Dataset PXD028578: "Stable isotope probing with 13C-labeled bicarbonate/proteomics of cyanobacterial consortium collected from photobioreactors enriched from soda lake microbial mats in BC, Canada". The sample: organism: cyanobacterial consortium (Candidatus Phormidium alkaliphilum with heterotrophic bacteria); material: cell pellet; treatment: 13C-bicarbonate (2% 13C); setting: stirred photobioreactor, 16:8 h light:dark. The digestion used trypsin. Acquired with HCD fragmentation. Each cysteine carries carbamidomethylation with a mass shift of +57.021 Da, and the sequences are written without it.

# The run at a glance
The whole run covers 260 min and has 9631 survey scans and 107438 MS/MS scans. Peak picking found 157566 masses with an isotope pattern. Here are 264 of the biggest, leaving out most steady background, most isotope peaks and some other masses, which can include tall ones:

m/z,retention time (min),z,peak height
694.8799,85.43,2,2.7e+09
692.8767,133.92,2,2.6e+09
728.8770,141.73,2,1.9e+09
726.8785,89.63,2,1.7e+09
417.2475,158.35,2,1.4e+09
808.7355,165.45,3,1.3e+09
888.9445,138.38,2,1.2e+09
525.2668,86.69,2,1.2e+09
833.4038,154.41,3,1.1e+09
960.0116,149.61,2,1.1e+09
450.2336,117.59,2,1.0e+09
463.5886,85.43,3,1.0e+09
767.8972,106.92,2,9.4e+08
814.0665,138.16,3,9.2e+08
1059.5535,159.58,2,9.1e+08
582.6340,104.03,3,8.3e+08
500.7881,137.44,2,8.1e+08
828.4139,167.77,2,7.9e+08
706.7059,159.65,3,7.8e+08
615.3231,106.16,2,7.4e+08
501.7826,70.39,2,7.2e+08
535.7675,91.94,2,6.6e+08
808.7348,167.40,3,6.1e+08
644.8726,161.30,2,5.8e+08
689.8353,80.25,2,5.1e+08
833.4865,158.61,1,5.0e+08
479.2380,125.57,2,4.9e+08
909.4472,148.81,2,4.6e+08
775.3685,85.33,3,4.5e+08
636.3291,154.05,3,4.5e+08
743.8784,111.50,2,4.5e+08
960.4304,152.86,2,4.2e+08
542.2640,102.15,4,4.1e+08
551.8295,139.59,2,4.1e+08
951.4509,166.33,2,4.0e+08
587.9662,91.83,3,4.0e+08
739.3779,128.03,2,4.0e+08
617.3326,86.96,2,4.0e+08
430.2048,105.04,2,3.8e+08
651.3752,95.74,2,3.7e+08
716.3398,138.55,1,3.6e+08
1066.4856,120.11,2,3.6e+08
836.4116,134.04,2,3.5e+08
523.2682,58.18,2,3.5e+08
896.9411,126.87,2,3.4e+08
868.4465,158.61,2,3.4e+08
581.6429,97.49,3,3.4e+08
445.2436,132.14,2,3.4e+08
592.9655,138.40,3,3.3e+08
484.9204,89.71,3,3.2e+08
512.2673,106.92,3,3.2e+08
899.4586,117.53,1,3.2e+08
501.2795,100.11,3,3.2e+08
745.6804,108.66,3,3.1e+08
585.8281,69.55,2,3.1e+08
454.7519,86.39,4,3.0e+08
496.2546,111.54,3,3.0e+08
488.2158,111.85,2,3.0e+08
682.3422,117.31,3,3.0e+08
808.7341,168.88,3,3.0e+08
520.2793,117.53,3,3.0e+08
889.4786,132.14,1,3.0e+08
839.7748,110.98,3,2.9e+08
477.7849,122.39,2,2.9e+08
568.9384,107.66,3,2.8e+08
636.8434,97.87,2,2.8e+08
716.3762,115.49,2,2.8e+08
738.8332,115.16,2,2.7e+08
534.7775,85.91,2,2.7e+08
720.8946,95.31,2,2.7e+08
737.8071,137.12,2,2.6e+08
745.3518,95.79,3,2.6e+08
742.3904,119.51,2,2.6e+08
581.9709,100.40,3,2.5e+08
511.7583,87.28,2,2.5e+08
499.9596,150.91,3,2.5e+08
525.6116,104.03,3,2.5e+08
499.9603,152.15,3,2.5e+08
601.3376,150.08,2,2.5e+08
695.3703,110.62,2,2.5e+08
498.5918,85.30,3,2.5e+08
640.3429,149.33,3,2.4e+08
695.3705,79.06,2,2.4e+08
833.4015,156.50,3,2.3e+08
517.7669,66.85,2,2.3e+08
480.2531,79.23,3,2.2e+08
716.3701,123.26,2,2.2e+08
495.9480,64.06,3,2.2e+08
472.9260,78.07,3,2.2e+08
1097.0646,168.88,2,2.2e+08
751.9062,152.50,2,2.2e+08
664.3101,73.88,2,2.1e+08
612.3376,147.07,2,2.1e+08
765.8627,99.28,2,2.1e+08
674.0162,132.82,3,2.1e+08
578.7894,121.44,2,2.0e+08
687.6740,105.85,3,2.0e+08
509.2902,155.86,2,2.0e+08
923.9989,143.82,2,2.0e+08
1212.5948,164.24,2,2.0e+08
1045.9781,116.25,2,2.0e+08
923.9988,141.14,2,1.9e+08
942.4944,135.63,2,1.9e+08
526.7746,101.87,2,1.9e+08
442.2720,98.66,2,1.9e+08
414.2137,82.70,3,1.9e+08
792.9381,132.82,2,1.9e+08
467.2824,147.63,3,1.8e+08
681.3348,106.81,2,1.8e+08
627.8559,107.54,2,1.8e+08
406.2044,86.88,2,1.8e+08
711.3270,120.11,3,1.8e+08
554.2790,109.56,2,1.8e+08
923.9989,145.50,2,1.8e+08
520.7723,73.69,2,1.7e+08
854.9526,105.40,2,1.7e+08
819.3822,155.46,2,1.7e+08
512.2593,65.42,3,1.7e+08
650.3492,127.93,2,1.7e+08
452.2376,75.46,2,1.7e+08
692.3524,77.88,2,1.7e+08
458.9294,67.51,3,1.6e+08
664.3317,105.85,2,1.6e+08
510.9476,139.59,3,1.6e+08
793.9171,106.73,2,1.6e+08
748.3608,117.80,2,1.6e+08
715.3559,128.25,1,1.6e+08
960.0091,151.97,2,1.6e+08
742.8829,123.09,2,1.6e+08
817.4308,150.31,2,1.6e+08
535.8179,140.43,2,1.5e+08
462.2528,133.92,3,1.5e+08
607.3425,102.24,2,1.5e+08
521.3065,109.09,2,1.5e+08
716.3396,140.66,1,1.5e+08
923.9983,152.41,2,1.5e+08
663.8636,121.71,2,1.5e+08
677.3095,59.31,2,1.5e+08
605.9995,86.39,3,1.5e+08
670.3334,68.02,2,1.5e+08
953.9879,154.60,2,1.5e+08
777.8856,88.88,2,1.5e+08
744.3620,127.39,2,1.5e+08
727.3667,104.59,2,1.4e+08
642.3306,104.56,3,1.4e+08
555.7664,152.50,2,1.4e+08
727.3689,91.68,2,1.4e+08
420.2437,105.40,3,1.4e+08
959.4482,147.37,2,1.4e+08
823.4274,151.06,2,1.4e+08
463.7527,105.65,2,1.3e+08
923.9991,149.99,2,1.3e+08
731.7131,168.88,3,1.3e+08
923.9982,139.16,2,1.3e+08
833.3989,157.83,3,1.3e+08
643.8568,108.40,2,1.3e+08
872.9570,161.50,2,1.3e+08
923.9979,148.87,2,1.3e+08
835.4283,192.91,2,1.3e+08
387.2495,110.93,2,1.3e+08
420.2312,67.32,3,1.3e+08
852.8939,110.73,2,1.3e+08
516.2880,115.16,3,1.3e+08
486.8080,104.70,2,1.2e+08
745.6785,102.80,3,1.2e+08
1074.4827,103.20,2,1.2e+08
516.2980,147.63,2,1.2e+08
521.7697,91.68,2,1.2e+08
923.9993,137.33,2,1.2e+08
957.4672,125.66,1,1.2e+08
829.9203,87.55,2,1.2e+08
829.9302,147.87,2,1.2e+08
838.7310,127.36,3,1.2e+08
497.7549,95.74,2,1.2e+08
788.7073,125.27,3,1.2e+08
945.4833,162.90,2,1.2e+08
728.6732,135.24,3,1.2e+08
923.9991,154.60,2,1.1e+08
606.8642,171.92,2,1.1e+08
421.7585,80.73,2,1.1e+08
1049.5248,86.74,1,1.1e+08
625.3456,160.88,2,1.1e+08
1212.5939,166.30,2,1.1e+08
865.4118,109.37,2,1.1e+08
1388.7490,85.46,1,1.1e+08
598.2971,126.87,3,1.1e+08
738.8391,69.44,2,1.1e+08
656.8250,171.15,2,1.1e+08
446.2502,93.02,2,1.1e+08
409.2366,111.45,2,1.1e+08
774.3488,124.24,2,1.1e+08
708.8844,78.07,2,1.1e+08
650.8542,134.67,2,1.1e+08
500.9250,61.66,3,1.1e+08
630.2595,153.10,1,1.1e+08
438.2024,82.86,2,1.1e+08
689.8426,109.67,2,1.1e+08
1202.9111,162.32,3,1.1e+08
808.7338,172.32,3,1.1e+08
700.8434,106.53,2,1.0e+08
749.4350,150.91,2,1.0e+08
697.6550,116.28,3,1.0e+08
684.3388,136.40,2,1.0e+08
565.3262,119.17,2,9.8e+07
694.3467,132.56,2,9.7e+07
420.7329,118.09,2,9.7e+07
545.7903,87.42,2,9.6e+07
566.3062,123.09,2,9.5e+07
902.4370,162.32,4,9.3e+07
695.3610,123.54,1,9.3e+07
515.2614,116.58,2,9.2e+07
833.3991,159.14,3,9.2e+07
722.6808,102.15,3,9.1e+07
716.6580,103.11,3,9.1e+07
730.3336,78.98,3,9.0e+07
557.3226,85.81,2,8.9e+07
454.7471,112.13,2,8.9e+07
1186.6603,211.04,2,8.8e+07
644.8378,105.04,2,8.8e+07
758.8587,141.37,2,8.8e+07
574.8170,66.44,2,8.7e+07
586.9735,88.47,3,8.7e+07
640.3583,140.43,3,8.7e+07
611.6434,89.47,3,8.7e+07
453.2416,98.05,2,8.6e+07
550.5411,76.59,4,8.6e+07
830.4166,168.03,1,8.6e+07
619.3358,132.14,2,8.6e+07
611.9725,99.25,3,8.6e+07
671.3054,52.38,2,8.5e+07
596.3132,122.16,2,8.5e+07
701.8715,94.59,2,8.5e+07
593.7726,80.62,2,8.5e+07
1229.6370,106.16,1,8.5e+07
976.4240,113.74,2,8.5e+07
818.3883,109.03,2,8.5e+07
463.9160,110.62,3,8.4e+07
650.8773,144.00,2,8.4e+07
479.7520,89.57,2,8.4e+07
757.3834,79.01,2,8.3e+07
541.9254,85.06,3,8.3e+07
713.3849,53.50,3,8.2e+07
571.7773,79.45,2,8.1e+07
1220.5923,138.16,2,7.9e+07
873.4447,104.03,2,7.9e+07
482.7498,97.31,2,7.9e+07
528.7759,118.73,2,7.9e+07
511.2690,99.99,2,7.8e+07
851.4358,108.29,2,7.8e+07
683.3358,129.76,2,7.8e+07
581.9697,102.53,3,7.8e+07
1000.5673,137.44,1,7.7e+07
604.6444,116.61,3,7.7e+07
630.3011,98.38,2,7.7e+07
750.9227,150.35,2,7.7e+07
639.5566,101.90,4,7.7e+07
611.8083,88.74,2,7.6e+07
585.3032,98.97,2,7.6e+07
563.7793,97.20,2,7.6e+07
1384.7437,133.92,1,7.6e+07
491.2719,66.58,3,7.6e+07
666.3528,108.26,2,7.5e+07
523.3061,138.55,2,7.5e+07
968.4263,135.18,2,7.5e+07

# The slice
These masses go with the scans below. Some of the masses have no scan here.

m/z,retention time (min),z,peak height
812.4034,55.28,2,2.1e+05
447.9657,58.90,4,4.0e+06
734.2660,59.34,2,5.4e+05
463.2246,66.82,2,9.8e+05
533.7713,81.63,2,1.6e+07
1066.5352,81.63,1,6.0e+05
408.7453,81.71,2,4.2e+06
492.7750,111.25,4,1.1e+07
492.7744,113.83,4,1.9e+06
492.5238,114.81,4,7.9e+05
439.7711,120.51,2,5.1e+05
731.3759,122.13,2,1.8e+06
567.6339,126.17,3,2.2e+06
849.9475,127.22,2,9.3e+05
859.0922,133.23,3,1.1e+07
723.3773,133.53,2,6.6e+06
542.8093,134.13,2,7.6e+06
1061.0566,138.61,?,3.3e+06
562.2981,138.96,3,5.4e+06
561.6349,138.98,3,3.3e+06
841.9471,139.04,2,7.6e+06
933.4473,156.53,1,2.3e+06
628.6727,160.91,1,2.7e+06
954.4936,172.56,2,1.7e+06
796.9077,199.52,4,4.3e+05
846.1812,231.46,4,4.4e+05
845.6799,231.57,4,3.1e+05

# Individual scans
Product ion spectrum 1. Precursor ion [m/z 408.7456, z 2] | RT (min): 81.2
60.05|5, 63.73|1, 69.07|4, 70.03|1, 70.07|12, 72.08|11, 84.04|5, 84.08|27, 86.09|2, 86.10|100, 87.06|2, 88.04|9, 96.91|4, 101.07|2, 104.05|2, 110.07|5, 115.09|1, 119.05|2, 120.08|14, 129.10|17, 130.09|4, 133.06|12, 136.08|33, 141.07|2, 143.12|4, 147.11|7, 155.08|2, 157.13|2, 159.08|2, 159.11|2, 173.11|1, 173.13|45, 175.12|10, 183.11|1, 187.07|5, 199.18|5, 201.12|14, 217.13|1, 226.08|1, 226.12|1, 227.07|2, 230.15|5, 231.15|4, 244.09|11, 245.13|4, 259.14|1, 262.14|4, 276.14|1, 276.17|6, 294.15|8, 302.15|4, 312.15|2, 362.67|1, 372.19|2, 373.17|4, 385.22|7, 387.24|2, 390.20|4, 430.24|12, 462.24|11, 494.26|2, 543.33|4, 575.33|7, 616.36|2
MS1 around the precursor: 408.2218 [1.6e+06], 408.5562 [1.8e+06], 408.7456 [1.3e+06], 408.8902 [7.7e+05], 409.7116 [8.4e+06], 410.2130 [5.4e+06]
Peaks accounted for: S immonium = 60.05, Q-NH3 immonium = 84.04, K-NH3 immonium = 84.08, L/I immonium = 86.10, D immonium = 88.04, Q immonium = 101.07, y1-H2O = 129.10, y1-NH3 = 130.09, y1 = 147.11, a2 = 173.13, b2-H2O = 183.11, b2 = 201.12, y2 = 262.14, y3-H2O = 372.19, y3-NH3 = 373.17, y3 = 390.20, y5 = 616.36
Best match: LSLLQDK 0.45 / ISLLQDK 0.45

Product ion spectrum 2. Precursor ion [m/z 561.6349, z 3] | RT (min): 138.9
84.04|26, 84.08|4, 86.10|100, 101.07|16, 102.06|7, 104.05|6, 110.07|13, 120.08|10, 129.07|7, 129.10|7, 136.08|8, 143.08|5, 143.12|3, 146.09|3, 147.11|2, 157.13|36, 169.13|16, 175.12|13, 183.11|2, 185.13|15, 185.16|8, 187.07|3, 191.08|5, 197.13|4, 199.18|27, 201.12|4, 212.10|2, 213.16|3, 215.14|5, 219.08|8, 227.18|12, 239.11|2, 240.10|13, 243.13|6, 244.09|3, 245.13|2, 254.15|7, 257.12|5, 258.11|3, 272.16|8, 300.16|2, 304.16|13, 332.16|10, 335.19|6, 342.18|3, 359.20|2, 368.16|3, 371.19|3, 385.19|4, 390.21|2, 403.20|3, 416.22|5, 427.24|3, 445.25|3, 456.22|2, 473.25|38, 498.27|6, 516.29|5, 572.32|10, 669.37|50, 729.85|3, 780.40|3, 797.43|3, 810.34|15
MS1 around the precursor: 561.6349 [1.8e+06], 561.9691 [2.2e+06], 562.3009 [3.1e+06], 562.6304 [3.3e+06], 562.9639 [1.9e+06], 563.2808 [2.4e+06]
Peaks accounted for: E-H2O immonium = 84.04, L/I immonium = 86.10, Q immonium = 101.07, E immonium = 102.06, M immonium = 104.05, a2 = 157.13, internal-PV-CO = 169.13, y1 = 175.12, internal-LS-H2O = 183.11, b2 = 185.13, internal-SM-CO = 191.08, internal-PV = 197.13, internal-LL-CO = 199.18, internal-LS = 201.12, internal-GGP = 212.10, internal-LE-CO = 215.14, internal-SM = 219.08, internal-LL = 227.18, internal-EQ-H2O = 240.10, internal-LE = 243.13, internal-ML = 245.13, b3-H2O = 254.15, internal-QQ = 257.12, internal-EQ = 258.11, b3 = 272.16, internal-LSM = 332.16, y7^2 = 335.19, y3-NH3 = 342.18, y3 = 359.20, internal-LEQ = 371.19, b4-H2O = 385.19, y8-H2O^2 = 390.21, b4 = 403.20, y4 = 416.22, internal-LSML = 445.25, y5-NH3 = 456.22, y5 = 473.25, b5-H2O = 498.27, b5 = 516.29, y6 = 572.32, y7 = 669.37, y8-NH3 = 780.40, y8 = 797.43
Best match: ALSMLLEQQPVGGPSR 0.99

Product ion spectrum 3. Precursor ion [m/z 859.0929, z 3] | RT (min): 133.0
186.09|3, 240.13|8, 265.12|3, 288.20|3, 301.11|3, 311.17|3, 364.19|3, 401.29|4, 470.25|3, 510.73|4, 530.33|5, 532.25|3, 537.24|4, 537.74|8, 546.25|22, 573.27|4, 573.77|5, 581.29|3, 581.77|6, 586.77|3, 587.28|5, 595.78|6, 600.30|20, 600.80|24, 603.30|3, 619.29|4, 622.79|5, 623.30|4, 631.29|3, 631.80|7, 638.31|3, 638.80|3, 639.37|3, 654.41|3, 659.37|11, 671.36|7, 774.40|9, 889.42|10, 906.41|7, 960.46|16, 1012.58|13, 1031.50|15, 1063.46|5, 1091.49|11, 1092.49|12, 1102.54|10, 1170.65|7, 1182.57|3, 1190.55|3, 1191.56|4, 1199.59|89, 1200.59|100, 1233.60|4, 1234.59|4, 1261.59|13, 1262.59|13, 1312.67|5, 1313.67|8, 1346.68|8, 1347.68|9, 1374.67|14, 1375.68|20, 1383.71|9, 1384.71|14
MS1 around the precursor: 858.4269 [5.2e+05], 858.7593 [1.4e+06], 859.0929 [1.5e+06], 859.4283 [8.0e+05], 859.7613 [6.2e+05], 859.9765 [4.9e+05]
Peaks accounted for: none
Best match: unidentified

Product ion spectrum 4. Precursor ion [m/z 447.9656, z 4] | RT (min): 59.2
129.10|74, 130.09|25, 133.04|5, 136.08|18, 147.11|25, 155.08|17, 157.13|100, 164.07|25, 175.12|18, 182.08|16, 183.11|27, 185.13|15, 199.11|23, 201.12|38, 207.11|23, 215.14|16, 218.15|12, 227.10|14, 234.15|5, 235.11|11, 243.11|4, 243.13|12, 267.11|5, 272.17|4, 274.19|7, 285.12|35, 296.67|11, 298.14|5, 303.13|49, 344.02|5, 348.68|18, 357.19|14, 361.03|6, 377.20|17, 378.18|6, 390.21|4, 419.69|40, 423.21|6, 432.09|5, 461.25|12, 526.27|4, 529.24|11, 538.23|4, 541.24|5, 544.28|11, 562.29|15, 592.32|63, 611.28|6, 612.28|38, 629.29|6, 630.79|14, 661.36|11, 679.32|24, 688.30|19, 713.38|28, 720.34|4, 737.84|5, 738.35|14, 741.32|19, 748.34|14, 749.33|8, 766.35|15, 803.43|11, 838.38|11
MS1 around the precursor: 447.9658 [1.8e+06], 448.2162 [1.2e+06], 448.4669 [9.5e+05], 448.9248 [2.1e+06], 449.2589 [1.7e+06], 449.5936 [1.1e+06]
Peaks accounted for: y1-H2O = 129.10, y1-NH3 = 130.09, C(cam) immonium = 133.04, Y immonium = 136.08, y1 = 147.11, a2 = 157.13, b2 = 185.13, y2-NH3 = 201.12, y2 = 218.15, internal-PEA = 298.14, y3 = 378.18, y7^2 = 419.69, internal-ERH = 423.21, internal-DERH = 538.23, y4 = 541.24, y5 = 612.28, y10^2 = 630.79, y11^2 = 688.30, y12^2 = 737.84, y12^2 M+1 = 738.35, y6 = 741.32, y7 = 838.38
Best match: AIEVDERHPEAYCAK isolated at M+1 0.99

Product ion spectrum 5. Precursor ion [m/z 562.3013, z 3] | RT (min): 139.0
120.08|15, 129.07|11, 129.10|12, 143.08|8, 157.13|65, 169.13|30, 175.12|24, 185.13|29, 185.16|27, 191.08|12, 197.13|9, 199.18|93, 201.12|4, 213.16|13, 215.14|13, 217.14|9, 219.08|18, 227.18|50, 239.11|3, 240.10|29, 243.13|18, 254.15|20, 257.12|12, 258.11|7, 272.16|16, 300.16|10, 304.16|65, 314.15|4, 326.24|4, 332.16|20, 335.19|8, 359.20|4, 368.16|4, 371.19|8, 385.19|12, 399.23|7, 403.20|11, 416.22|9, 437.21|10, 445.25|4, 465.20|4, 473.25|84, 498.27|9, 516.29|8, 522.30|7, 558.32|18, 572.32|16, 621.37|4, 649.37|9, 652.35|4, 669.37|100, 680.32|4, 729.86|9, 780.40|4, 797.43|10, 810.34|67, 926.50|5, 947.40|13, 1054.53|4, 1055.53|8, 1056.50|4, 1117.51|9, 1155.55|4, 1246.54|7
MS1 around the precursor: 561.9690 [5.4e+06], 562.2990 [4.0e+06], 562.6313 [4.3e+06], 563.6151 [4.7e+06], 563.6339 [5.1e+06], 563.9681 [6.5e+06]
Peaks accounted for: a2 = 157.13, y1 = 175.12, b2 = 185.13, b3-H2O = 254.15, b3 = 272.16, internal-LSM-H2O = 314.15, internal-LSM = 332.16, y7^2 = 335.19, y3 = 359.20, internal-LEQ = 371.19, b4-H2O = 385.19, b4 = 403.20, y4 = 416.22, internal-LSML = 445.25, y5 = 473.25, b5-H2O = 498.27, b5 = 516.29, y6 = 572.32, y7 = 669.37, y8-NH3 = 780.40, y8 = 797.43, y10 = 1054.53, y10 M+1 = 1055.53
Best match: ALSMLLEQQPVGGPSR isolated at M+2 0.98

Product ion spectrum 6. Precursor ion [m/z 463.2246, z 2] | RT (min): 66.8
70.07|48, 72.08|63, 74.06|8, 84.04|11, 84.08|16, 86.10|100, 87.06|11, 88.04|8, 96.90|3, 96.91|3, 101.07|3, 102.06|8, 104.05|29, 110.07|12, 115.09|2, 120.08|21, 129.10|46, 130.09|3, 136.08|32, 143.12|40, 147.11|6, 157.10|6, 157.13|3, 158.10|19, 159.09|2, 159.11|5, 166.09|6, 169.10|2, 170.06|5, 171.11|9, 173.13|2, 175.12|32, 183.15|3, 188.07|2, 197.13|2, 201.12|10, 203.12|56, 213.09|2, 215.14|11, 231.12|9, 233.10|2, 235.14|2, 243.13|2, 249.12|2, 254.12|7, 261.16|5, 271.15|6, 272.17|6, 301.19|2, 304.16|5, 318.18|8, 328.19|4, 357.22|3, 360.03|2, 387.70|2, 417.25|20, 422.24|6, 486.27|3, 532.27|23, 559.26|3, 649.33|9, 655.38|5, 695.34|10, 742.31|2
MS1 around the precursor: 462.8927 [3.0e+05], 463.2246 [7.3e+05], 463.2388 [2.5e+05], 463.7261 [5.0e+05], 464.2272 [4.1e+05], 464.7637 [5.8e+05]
Peaks accounted for: V immonium = 72.08, K-NH3 immonium = 84.08, D immonium = 88.04, M immonium = 104.05, y1-H2O = 129.10, y1-NH3 = 130.09, Y immonium = 136.08, y1 = 147.11, a2 = 203.12, b2 = 231.12, y3 = 261.16, y4 = 318.18, y5 = 417.25, y6 = 532.27, y7 = 695.34
Best match: MVYDVGGGK 0.99

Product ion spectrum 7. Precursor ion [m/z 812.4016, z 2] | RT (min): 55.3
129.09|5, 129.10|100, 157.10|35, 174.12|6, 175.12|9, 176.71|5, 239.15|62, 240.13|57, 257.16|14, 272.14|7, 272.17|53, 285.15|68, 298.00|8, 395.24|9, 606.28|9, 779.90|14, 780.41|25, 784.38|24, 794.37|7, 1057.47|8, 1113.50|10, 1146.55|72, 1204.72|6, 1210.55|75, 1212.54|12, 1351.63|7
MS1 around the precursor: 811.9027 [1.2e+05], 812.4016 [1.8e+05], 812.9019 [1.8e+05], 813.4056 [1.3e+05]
Peaks accounted for: a2 = 129.10, b2 = 157.10, y1 = 175.12, a3 = 257.16, b3 = 285.15, b4-H2O = 395.24, precursor-CH4SO^2 = 779.90, precursor-CH4SO^2 M+1 = 780.41, y10 = 1113.50, y11-CH4SO = 1146.55, y11 = 1210.55
Best match: GVQKPGSWTTTSAM(ox)R isolated at M+1 0.80

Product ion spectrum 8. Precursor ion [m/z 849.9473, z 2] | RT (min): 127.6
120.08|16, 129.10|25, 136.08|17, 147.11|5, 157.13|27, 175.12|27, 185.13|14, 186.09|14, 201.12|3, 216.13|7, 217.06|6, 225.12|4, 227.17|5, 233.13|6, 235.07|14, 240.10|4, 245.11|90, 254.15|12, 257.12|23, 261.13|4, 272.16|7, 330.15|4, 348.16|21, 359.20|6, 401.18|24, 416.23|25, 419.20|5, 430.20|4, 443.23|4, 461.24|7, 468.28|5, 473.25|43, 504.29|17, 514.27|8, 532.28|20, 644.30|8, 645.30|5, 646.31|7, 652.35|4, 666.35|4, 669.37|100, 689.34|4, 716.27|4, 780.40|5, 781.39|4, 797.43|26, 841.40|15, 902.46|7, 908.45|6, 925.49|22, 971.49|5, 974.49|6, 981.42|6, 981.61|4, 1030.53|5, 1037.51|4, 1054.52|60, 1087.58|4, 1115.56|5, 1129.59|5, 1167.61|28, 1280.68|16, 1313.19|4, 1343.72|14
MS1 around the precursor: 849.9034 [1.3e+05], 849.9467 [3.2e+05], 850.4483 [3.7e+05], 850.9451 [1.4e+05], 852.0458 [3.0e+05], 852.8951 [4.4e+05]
Against scan 2, this peptide measures about 16.00 Da heavier. Recurring here: that scan's b2, b3, y1, y3, y4, y5, y7 and y8. Shifted by that mass: that scan's b4 to 419.20, b5 to 532.28.
Peaks accounted for: a2 = 157.13, y1 = 175.12, b2 = 185.13, internal-LS = 201.12, internal-SM(ox)-H2O = 217.06, internal-LL = 227.17, internal-M(ox)L-CO = 233.13, internal-SM(ox) = 235.07, b3-H2O = 254.15, internal-QQ = 257.12, internal-M(ox)L = 261.13, b3 = 272.16, internal-LSM(ox)-H2O = 330.15, internal-LSM(ox) = 348.16, y3 = 359.20, b4-H2O = 401.18, y4 = 416.23, b4 = 419.20, internal-LSM(ox)L = 461.24, b5-CH4SO = 468.28, y5 = 473.25, a5 = 504.29, b5-H2O = 514.27, b5 = 532.28, y7 = 669.37, y8-NH3 = 780.40, y8 = 797.43, b8 = 902.46, y9-NH3 = 908.45, y9 = 925.49, b9 = 1030.53, y10-NH3 = 1037.51, y10 = 1054.52, y11 = 1167.61, y12 = 1280.68
Best match: ALSM(ox)LLEQQPVGGPSR 0.99

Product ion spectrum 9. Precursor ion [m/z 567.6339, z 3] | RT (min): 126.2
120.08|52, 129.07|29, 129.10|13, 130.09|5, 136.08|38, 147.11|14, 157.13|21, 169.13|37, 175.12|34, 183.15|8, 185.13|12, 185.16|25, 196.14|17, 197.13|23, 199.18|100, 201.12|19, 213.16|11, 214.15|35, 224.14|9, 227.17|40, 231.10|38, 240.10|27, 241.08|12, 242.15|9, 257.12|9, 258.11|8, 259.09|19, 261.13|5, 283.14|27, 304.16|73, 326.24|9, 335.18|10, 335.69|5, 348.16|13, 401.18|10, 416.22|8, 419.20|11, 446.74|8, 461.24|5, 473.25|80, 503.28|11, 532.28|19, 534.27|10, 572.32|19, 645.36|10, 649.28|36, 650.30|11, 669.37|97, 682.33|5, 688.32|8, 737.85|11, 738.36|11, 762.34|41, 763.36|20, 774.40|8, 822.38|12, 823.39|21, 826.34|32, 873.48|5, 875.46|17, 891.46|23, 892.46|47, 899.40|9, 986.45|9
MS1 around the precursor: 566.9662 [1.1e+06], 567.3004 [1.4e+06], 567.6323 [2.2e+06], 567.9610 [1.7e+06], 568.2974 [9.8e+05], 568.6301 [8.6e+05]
Peaks accounted for: a2 = 157.13, y1 = 175.12, b2 = 185.13, internal-LSM(ox) = 348.16, b4-H2O = 401.18, y4 = 416.22, b4 = 419.20, y5 = 473.25, b5 = 532.28, y6 = 572.32, b6 = 645.36, y7 = 669.37, b7 = 774.40
Best match: ALSM(ox)LLEQQPVGGPSR isolated at M+2 0.98

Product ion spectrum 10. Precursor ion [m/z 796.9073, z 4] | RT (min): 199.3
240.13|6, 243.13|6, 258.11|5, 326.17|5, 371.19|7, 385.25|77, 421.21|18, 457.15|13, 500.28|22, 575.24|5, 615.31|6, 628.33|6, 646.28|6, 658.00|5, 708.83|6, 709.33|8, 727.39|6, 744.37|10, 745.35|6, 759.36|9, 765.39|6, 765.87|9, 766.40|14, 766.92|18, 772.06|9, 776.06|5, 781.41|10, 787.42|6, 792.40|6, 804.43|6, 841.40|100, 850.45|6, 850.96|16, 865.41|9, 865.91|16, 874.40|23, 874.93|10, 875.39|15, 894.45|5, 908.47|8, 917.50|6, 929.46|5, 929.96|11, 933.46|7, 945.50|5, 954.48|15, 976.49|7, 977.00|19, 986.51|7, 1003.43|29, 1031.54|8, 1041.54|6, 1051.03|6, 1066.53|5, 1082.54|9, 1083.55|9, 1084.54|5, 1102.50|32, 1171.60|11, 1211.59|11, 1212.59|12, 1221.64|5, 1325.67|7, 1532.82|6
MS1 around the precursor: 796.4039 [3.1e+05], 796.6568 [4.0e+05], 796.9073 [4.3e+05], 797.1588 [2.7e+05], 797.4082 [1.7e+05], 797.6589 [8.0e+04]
Peaks accounted for: none
Best match: unidentified

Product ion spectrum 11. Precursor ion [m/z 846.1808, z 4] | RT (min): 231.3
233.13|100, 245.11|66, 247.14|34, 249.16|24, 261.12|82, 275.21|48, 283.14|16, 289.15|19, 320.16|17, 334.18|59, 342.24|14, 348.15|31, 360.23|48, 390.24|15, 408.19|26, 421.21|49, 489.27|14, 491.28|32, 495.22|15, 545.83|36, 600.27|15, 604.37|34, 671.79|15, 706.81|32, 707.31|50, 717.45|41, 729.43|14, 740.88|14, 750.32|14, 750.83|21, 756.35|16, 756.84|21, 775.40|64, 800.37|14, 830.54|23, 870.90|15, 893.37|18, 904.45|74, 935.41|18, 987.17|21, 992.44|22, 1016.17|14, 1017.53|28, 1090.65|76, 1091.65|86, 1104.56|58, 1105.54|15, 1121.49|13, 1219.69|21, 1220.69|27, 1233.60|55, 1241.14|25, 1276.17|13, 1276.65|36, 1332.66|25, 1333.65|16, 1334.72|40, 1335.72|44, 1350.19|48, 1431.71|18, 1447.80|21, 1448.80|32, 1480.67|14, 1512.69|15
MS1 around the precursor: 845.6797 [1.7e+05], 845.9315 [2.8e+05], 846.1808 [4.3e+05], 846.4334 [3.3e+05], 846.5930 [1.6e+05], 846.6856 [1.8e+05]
Peaks accounted for: y2 = 275.21, internal-FAT = 320.16, b3 = 334.18, internal-SPY = 348.15, y3 = 390.24, internal-PYF = 408.19, b4 = 421.21, y4 = 491.28, internal-SPYF = 495.22, y9^2 = 545.83, y5 = 604.37, y6 = 717.45, y7 = 830.54, y9 = 1090.65, y9 M+1 = 1091.65, y10 = 1219.69, y10 M+1 = 1220.69, y11 = 1334.72, y11 M+1 = 1335.72, y12 = 1447.80, y12 M+1 = 1448.80
Best match: GYISPYFATDTERMEAVLDEPYILLTDKK isolated at M+3 0.90

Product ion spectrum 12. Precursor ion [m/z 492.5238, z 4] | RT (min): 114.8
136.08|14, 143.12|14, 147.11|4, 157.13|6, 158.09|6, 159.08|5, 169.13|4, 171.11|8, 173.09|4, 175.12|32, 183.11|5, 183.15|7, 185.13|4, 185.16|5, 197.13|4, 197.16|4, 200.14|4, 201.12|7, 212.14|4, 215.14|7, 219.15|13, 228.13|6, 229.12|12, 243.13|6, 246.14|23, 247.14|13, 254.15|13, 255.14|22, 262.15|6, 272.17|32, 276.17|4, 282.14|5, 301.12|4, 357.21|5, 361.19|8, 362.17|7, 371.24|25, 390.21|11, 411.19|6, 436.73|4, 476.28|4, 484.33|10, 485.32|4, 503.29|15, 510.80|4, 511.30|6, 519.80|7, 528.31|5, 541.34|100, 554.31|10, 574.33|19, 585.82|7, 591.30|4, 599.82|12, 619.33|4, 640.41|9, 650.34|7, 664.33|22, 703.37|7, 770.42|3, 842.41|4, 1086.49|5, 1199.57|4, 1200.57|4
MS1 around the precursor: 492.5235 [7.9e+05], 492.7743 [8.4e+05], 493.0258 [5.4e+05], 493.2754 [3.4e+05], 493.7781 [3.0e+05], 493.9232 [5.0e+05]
Peaks accounted for: internal-GI-CO = 143.12, y1-NH3 = 158.09, internal-VP-CO = 169.13, internal-GI = 171.11, y1 = 175.12, internal-IS-H2O = 183.11, internal-VP = 197.13, internal-IS = 201.12, internal-LD = 229.12, y2-NH3 = 255.14, y2 = 272.17, b3 = 357.21, y3 = 371.24, b8^2 = 476.28, y4 = 484.33, b9-H2O^2 = 510.80, b9^2 = 519.80, y5 = 541.34, b10-NH3^2 = 591.30, b10^2 = 599.82, y6 = 640.41, b11^2 = 664.33
Best match: KLDEVRPISCQ(deam)VGIVPR 0.40

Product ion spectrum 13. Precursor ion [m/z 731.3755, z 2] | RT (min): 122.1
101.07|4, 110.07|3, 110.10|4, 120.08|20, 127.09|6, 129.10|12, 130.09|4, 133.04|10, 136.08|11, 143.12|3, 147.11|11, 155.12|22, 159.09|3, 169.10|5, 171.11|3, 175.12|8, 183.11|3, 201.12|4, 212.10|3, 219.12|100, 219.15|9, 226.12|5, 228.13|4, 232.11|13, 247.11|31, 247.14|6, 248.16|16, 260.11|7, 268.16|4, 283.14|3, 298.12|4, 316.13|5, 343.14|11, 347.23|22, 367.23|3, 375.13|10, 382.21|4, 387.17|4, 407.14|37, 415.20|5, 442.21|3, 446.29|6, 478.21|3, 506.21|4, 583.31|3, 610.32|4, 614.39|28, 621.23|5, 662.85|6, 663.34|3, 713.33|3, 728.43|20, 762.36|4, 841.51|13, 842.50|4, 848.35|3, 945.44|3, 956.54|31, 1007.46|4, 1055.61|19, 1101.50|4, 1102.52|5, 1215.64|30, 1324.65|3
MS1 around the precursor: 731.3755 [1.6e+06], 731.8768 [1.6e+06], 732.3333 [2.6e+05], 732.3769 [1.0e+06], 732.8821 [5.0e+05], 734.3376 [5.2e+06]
Peaks accounted for: y1-H2O = 129.10, y1-NH3 = 130.09, C(cam) immonium = 133.04, internal-AV-CO = 143.12, y1 = 147.11, internal-PA = 169.10, internal-AV = 171.11, b2-CH4SO = 183.11, internal-VT = 201.12, internal-NP = 212.10, a2 = 219.12, internal-IN = 228.13, internal-VC-CO = 232.11, b2 = 247.11, y2 = 248.16, internal-VC = 260.11, b3-CH4SO = 343.14, y3 = 347.23, internal-CVD = 375.13, internal-NPAV = 382.21, b3 = 407.14, b4-CH4SO = 442.21, y4 = 446.29, b4 = 506.21, y6 = 614.39, b5 = 621.23, y7 = 728.43, y8 = 841.51, y9 = 956.54, y10 = 1055.61, y11 = 1215.64
Best match: M(ox)VCVDINPAVVTK 0.99

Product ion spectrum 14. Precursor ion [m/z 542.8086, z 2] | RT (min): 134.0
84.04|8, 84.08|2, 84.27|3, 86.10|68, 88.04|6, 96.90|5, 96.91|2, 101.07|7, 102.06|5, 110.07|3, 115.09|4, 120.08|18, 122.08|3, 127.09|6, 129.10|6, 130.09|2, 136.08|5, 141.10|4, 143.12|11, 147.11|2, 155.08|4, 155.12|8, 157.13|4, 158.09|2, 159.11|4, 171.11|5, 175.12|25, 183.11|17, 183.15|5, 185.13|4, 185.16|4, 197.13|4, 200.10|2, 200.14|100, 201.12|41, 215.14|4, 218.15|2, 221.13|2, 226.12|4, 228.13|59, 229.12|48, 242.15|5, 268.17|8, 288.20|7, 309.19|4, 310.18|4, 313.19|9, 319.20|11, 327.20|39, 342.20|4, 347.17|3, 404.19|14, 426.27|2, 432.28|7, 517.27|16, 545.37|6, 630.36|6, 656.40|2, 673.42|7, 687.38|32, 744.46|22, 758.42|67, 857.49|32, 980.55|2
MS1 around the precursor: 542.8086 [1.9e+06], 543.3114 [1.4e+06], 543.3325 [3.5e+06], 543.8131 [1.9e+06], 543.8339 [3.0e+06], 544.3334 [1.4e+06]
Peaks accounted for: L/I immonium = 86.10, D immonium = 88.04, internal-VA-CO = 143.12, y1-NH3 = 158.09, internal-VA = 171.11, y1 = 175.12, a2 = 200.14, b2 = 228.13, internal-AGI = 242.15, b3-H2O = 309.19, b3-NH3 = 310.18, b3 = 327.20, y3 = 347.17, y4 = 404.19, y5 = 517.27, y6 = 630.36, y7 = 687.38, y8 = 758.42, y9 = 857.49
Best match: NLVAGILGGDR 0.99
Apparently also in the isolation window: VEIAQILTAK, charge 2, m/z 543.33; its peaks: y1 = 147.11, y2 = 218.15, b2 = 229.12, y3 = 319.20, b3 = 342.20, y4 = 432.28, y6 = 673.42, y7 = 744.46

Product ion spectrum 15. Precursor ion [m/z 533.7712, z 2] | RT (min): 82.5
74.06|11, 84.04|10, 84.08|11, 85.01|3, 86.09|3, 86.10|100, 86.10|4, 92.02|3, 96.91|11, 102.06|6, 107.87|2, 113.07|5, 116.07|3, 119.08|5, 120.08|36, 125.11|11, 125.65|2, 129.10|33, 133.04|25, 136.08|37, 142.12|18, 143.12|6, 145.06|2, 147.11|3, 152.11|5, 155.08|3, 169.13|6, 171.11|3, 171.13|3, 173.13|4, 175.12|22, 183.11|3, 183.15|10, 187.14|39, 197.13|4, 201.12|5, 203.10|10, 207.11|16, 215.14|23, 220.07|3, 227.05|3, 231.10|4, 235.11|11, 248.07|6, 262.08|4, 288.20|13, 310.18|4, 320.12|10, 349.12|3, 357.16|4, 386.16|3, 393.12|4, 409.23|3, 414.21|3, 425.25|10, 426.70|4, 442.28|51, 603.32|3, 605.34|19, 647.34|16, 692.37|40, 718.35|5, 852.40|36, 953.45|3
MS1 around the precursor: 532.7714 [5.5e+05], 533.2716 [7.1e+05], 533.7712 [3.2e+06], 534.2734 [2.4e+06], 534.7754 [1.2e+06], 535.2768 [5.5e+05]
Peaks accounted for: T immonium = 74.06, L/I immonium = 86.10, C(cam) immonium = 133.04, Y immonium = 136.08, internal-GI-CO = 143.12, internal-PG = 155.08, internal-GI = 171.11, y1 = 175.12, a2 = 187.14, b2-H2O = 197.13, b2 = 215.14, internal-CS-CO = 220.07, internal-CS = 248.07, internal-TC = 262.08, y2 = 288.20, internal-TCS = 349.12, b3-H2O = 357.16, y4-NH3 = 425.25, y7^2 = 426.70, y4 = 442.28, y5 = 605.34, y6 = 692.37, y7 = 852.40, y8 = 953.45
Best match: LTCSYPGIR 0.99

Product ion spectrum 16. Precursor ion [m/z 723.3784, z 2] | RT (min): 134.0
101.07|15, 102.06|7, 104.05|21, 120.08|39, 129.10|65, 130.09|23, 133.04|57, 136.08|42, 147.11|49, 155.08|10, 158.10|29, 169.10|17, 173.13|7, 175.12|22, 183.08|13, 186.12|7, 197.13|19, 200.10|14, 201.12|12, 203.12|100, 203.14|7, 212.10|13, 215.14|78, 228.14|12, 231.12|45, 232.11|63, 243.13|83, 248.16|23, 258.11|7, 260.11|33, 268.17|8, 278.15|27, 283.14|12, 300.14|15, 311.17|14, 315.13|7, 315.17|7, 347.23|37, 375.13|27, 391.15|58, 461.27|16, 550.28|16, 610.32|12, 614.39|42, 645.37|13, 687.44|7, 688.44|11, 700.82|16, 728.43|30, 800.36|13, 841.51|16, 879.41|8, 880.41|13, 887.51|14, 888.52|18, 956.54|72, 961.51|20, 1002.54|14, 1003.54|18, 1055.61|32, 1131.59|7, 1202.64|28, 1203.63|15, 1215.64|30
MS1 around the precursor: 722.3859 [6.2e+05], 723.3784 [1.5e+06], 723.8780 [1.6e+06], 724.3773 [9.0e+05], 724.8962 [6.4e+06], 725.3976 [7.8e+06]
Compared with scan 13, this peptide measures about 15.99 Da lighter. The peaks in common include scan 13's y2, y3, y6, y7, y8, y9, y10 and y11. Moved by the same mass: scan 13's b2 to 231.12, b3 to 391.15.
Peaks accounted for: M immonium = 104.05, y1-H2O = 129.10, y1-NH3 = 130.09, C(cam) immonium = 133.04, y1 = 147.11, a2 = 203.12, b2 = 231.12, y2 = 248.16, internal-PAV = 268.17, internal-NPA = 283.14, y3 = 347.23, internal-CVD = 375.13, b3 = 391.15, y6 = 614.39, y7 = 728.43, y8 = 841.51, y9 = 956.54, y10 = 1055.61, y11 = 1215.64
Best match: MVCVDINPAVVTK 0.99

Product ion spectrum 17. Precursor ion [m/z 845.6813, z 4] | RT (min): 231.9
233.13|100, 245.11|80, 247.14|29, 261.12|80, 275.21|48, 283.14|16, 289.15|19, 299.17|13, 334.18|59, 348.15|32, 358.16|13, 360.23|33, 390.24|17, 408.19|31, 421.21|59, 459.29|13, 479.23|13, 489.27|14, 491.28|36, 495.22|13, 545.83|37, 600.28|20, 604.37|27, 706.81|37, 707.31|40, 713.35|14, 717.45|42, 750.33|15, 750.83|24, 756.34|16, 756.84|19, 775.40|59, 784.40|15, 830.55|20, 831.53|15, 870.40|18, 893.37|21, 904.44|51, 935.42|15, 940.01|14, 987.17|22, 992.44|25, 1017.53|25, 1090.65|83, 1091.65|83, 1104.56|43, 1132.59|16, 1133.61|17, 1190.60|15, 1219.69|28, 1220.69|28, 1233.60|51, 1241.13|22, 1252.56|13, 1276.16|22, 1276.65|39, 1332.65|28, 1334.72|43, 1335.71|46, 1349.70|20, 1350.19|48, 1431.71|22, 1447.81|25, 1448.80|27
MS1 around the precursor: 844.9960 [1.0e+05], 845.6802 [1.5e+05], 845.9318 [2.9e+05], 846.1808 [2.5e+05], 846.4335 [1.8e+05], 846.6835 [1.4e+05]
Peaks accounted for: y2 = 275.21, b3 = 334.18, internal-SPY = 348.15, internal-LDE = 358.16, y3 = 390.24, internal-PYF = 408.19, b4 = 421.21, internal-PYFA = 479.23, y4 = 491.28, internal-SPYF = 495.22, y9^2 = 545.83, y5 = 604.37, y6 = 717.45, y7 = 830.55, y9 = 1090.65, y9 M+1 = 1091.65, y19^2 = 1132.59, y10 = 1219.69, y10 M+1 = 1220.69, y22^2 = 1276.16, y22^2 M+1 = 1276.65, y11 = 1334.72, y11 M+1 = 1335.71, y23^2 = 1349.70, y23^2 M+1 = 1350.19, y12 = 1447.81, y12 M+1 = 1448.80
Best match: GYISPYFATDTERMEAVLDEPYILLTDKK isolated at M+1 0.99

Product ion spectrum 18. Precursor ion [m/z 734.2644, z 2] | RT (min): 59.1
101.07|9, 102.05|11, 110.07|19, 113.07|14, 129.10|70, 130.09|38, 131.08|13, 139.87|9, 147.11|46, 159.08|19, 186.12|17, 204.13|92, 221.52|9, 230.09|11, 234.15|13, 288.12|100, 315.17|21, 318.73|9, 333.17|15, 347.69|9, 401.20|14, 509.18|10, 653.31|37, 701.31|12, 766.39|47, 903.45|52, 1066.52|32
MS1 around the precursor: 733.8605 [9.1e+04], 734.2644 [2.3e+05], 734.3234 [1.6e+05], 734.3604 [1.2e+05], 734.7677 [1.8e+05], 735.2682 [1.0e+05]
Peaks accounted for: none
Best match: not identified

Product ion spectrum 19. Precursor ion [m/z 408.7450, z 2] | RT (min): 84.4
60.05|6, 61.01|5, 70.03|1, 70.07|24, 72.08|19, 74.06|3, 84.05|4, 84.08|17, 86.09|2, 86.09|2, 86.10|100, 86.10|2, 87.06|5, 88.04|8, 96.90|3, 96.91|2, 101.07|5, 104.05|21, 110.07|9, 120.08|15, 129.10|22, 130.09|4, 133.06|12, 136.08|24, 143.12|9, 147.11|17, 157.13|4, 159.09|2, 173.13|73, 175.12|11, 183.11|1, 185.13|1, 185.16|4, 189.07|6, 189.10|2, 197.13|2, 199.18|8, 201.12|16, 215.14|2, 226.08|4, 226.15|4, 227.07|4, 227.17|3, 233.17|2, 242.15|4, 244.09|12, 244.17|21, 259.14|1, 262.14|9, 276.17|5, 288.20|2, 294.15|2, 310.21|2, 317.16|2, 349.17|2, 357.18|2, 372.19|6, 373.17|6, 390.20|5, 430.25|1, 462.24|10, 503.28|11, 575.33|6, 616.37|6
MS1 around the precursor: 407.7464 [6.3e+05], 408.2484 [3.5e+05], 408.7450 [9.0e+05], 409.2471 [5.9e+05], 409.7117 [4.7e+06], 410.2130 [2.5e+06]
Peaks accounted for: S immonium = 60.05, Q-NH3 immonium = 84.05, K-NH3 immonium = 84.08, L/I immonium = 86.10, D immonium = 88.04, Q immonium = 101.07, y1-H2O = 129.10, y1-NH3 = 130.09, y1 = 147.11, a2 = 173.13, b2-H2O = 183.11, internal-LL-CO = 199.18, b2 = 201.12, internal-LL = 227.17, internal-LQ = 242.15, internal-QD = 244.09, y2 = 262.14, internal-LQD = 357.18, y3-H2O = 372.19, y3-NH3 = 373.17, y3 = 390.20, y4 = 503.28, y5 = 616.37
Best match: LSLLQDK 0.50 / ISLLQDK 0.50

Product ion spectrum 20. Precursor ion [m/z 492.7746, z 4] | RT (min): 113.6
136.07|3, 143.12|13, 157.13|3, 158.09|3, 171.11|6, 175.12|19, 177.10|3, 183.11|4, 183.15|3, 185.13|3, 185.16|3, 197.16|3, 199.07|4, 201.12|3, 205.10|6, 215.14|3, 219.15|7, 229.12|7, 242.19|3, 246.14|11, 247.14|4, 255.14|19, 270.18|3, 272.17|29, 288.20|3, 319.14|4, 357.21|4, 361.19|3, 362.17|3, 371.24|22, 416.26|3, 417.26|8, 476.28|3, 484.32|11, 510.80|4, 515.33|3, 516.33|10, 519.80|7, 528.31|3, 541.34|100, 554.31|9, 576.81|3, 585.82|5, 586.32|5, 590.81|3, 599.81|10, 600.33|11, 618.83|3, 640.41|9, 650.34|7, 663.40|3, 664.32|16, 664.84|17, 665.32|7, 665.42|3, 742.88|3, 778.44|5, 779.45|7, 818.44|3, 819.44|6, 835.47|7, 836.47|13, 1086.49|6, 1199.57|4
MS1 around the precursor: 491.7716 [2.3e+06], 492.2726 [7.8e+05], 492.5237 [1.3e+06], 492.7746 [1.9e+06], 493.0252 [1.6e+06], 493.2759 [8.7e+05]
Peaks accounted for: internal-GI-CO = 143.12, y1-NH3 = 158.09, internal-GI = 171.11, y1 = 175.12, internal-IS-H2O = 183.11, internal-IS = 201.12, internal-LD = 229.12, b2 = 242.19, y2-NH3 = 255.14, internal-VGI = 270.18, y2 = 272.17, b3 = 357.21, y3 = 371.24, b8^2 = 476.28, y4 = 484.32, b9-H2O^2 = 510.80, b9^2 = 519.80, y5 = 541.34, b10-H2O^2 = 590.81, b10^2 = 599.81, y6 = 640.41
Best match: KLDEVRPISCQ(deam)VGIVPR isolated at M+1 0.85

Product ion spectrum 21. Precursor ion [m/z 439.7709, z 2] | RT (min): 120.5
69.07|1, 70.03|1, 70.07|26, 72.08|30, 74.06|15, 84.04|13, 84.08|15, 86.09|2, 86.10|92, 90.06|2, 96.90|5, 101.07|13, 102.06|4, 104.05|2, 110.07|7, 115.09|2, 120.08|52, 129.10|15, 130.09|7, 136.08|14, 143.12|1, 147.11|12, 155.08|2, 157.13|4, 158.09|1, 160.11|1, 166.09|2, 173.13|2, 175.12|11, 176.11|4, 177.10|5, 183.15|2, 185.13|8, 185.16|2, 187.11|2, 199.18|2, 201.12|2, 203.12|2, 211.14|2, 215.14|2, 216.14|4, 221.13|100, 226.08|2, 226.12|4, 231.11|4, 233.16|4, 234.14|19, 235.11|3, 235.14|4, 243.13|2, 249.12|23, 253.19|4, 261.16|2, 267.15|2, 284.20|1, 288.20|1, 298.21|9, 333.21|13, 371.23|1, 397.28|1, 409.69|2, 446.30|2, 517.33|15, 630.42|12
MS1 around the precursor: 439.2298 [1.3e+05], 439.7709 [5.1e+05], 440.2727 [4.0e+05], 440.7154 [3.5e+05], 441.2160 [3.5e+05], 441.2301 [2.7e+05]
Peaks accounted for: V immonium = 72.08, a1 = 74.06, K-NH3 immonium = 84.08, L/I immonium = 86.10, F immonium = 120.08, y1-H2O = 129.10, y1-NH3 = 130.09, y1 = 147.11, internal-LA-CO = 157.13, internal-LA = 185.13, internal-VS = 187.11, y4-NH3^2 = 215.14, y2-H2O = 216.14, a2 = 221.13, b2-H2O = 231.11, internal-FL-CO = 233.16, y2 = 234.14, b2 = 249.12, internal-FL = 261.16, internal-AIV = 284.20, internal-LAI = 298.21, y3 = 333.21, internal-AIVS = 371.23, internal-LAIV = 397.28, y4 = 446.30, y5 = 517.33, y6 = 630.42
Best match: TFLAIVSK 0.99

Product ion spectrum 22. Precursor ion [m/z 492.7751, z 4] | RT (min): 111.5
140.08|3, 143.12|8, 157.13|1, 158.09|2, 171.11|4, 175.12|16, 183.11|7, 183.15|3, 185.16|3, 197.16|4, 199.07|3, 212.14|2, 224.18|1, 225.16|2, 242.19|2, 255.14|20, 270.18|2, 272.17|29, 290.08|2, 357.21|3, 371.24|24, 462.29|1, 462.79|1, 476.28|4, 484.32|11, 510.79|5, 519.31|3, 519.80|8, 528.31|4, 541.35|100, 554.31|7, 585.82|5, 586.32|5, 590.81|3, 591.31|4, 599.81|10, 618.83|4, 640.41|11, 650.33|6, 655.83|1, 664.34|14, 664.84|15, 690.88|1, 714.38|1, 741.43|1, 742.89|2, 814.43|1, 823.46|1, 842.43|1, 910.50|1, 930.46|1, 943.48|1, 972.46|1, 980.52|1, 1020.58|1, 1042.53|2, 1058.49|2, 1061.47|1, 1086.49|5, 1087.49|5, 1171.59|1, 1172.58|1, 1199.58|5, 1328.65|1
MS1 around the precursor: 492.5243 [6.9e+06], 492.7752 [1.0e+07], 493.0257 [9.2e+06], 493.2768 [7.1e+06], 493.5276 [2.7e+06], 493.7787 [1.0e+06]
Peaks accounted for: internal-GI-CO = 143.12, y1-NH3 = 158.09, internal-GI = 171.11, y1 = 175.12, b2-H2O = 224.18, b2-NH3 = 225.16, b2 = 242.19, y2-NH3 = 255.14, internal-VGI = 270.18, y2 = 272.17, internal-CQ(deam) = 290.08, b3 = 357.21, y3 = 371.24, b8^2 = 476.28, y4 = 484.32, b9-H2O^2 = 510.79, b9^2 = 519.80, y5 = 541.35, b10-H2O^2 = 590.81, b10-H2O^2 M+1 = 591.31, b10^2 = 599.81, y6 = 640.41, b11-NH3^2 = 655.83, b11^2 = 664.34, b11^2 M+1 = 664.84, b6 = 741.43, b9-H2O = 1020.58
Best match: KLDEVRPISCQ(deam)VGIVPR isolated at M+1 0.90

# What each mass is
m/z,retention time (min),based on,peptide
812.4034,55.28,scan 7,GVQKPGSWTTTSAM(ox)R isolated at M+1 (uncertain)
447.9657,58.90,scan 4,AIEVDERHPEAYCAK isolated at M+1
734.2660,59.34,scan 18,no label
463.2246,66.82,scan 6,MVYDVGGGK
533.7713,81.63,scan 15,LTCSYPGIR
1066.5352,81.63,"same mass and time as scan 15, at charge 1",LTCSYPGIR
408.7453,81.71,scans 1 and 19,LSLLQDK (I or L uncertain)
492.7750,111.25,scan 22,KLDEVRPISCQ(deam)VGIVPR isolated at M+1
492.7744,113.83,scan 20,KLDEVRPISCQ(deam)VGIVPR isolated at M+1
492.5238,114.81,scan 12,KLDEVRPISCQ(deam)VGIVPR (only a guess)
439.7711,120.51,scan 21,TFLAIVSK
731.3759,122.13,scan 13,M(ox)VCVDINPAVVTK
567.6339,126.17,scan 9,ALSM(ox)LLEQQPVGGPSR isolated at M+2
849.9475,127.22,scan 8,ALSM(ox)LLEQQPVGGPSR
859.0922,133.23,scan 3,no label
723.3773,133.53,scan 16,MVCVDINPAVVTK
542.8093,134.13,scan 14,NLVAGILGGDR
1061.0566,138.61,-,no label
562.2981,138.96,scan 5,ALSMLLEQQPVGGPSR isolated at M+2
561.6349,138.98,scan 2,ALSMLLEQQPVGGPSR
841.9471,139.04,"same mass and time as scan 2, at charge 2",ALSMLLEQQPVGGPSR
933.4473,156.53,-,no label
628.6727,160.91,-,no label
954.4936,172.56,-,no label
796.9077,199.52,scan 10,no label
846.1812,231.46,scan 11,GYISPYFATDTERMEAVLDEPYILLTDKK isolated at M+3
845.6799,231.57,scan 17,GYISPYFATDTERMEAVLDEPYILLTDKK isolated at M+1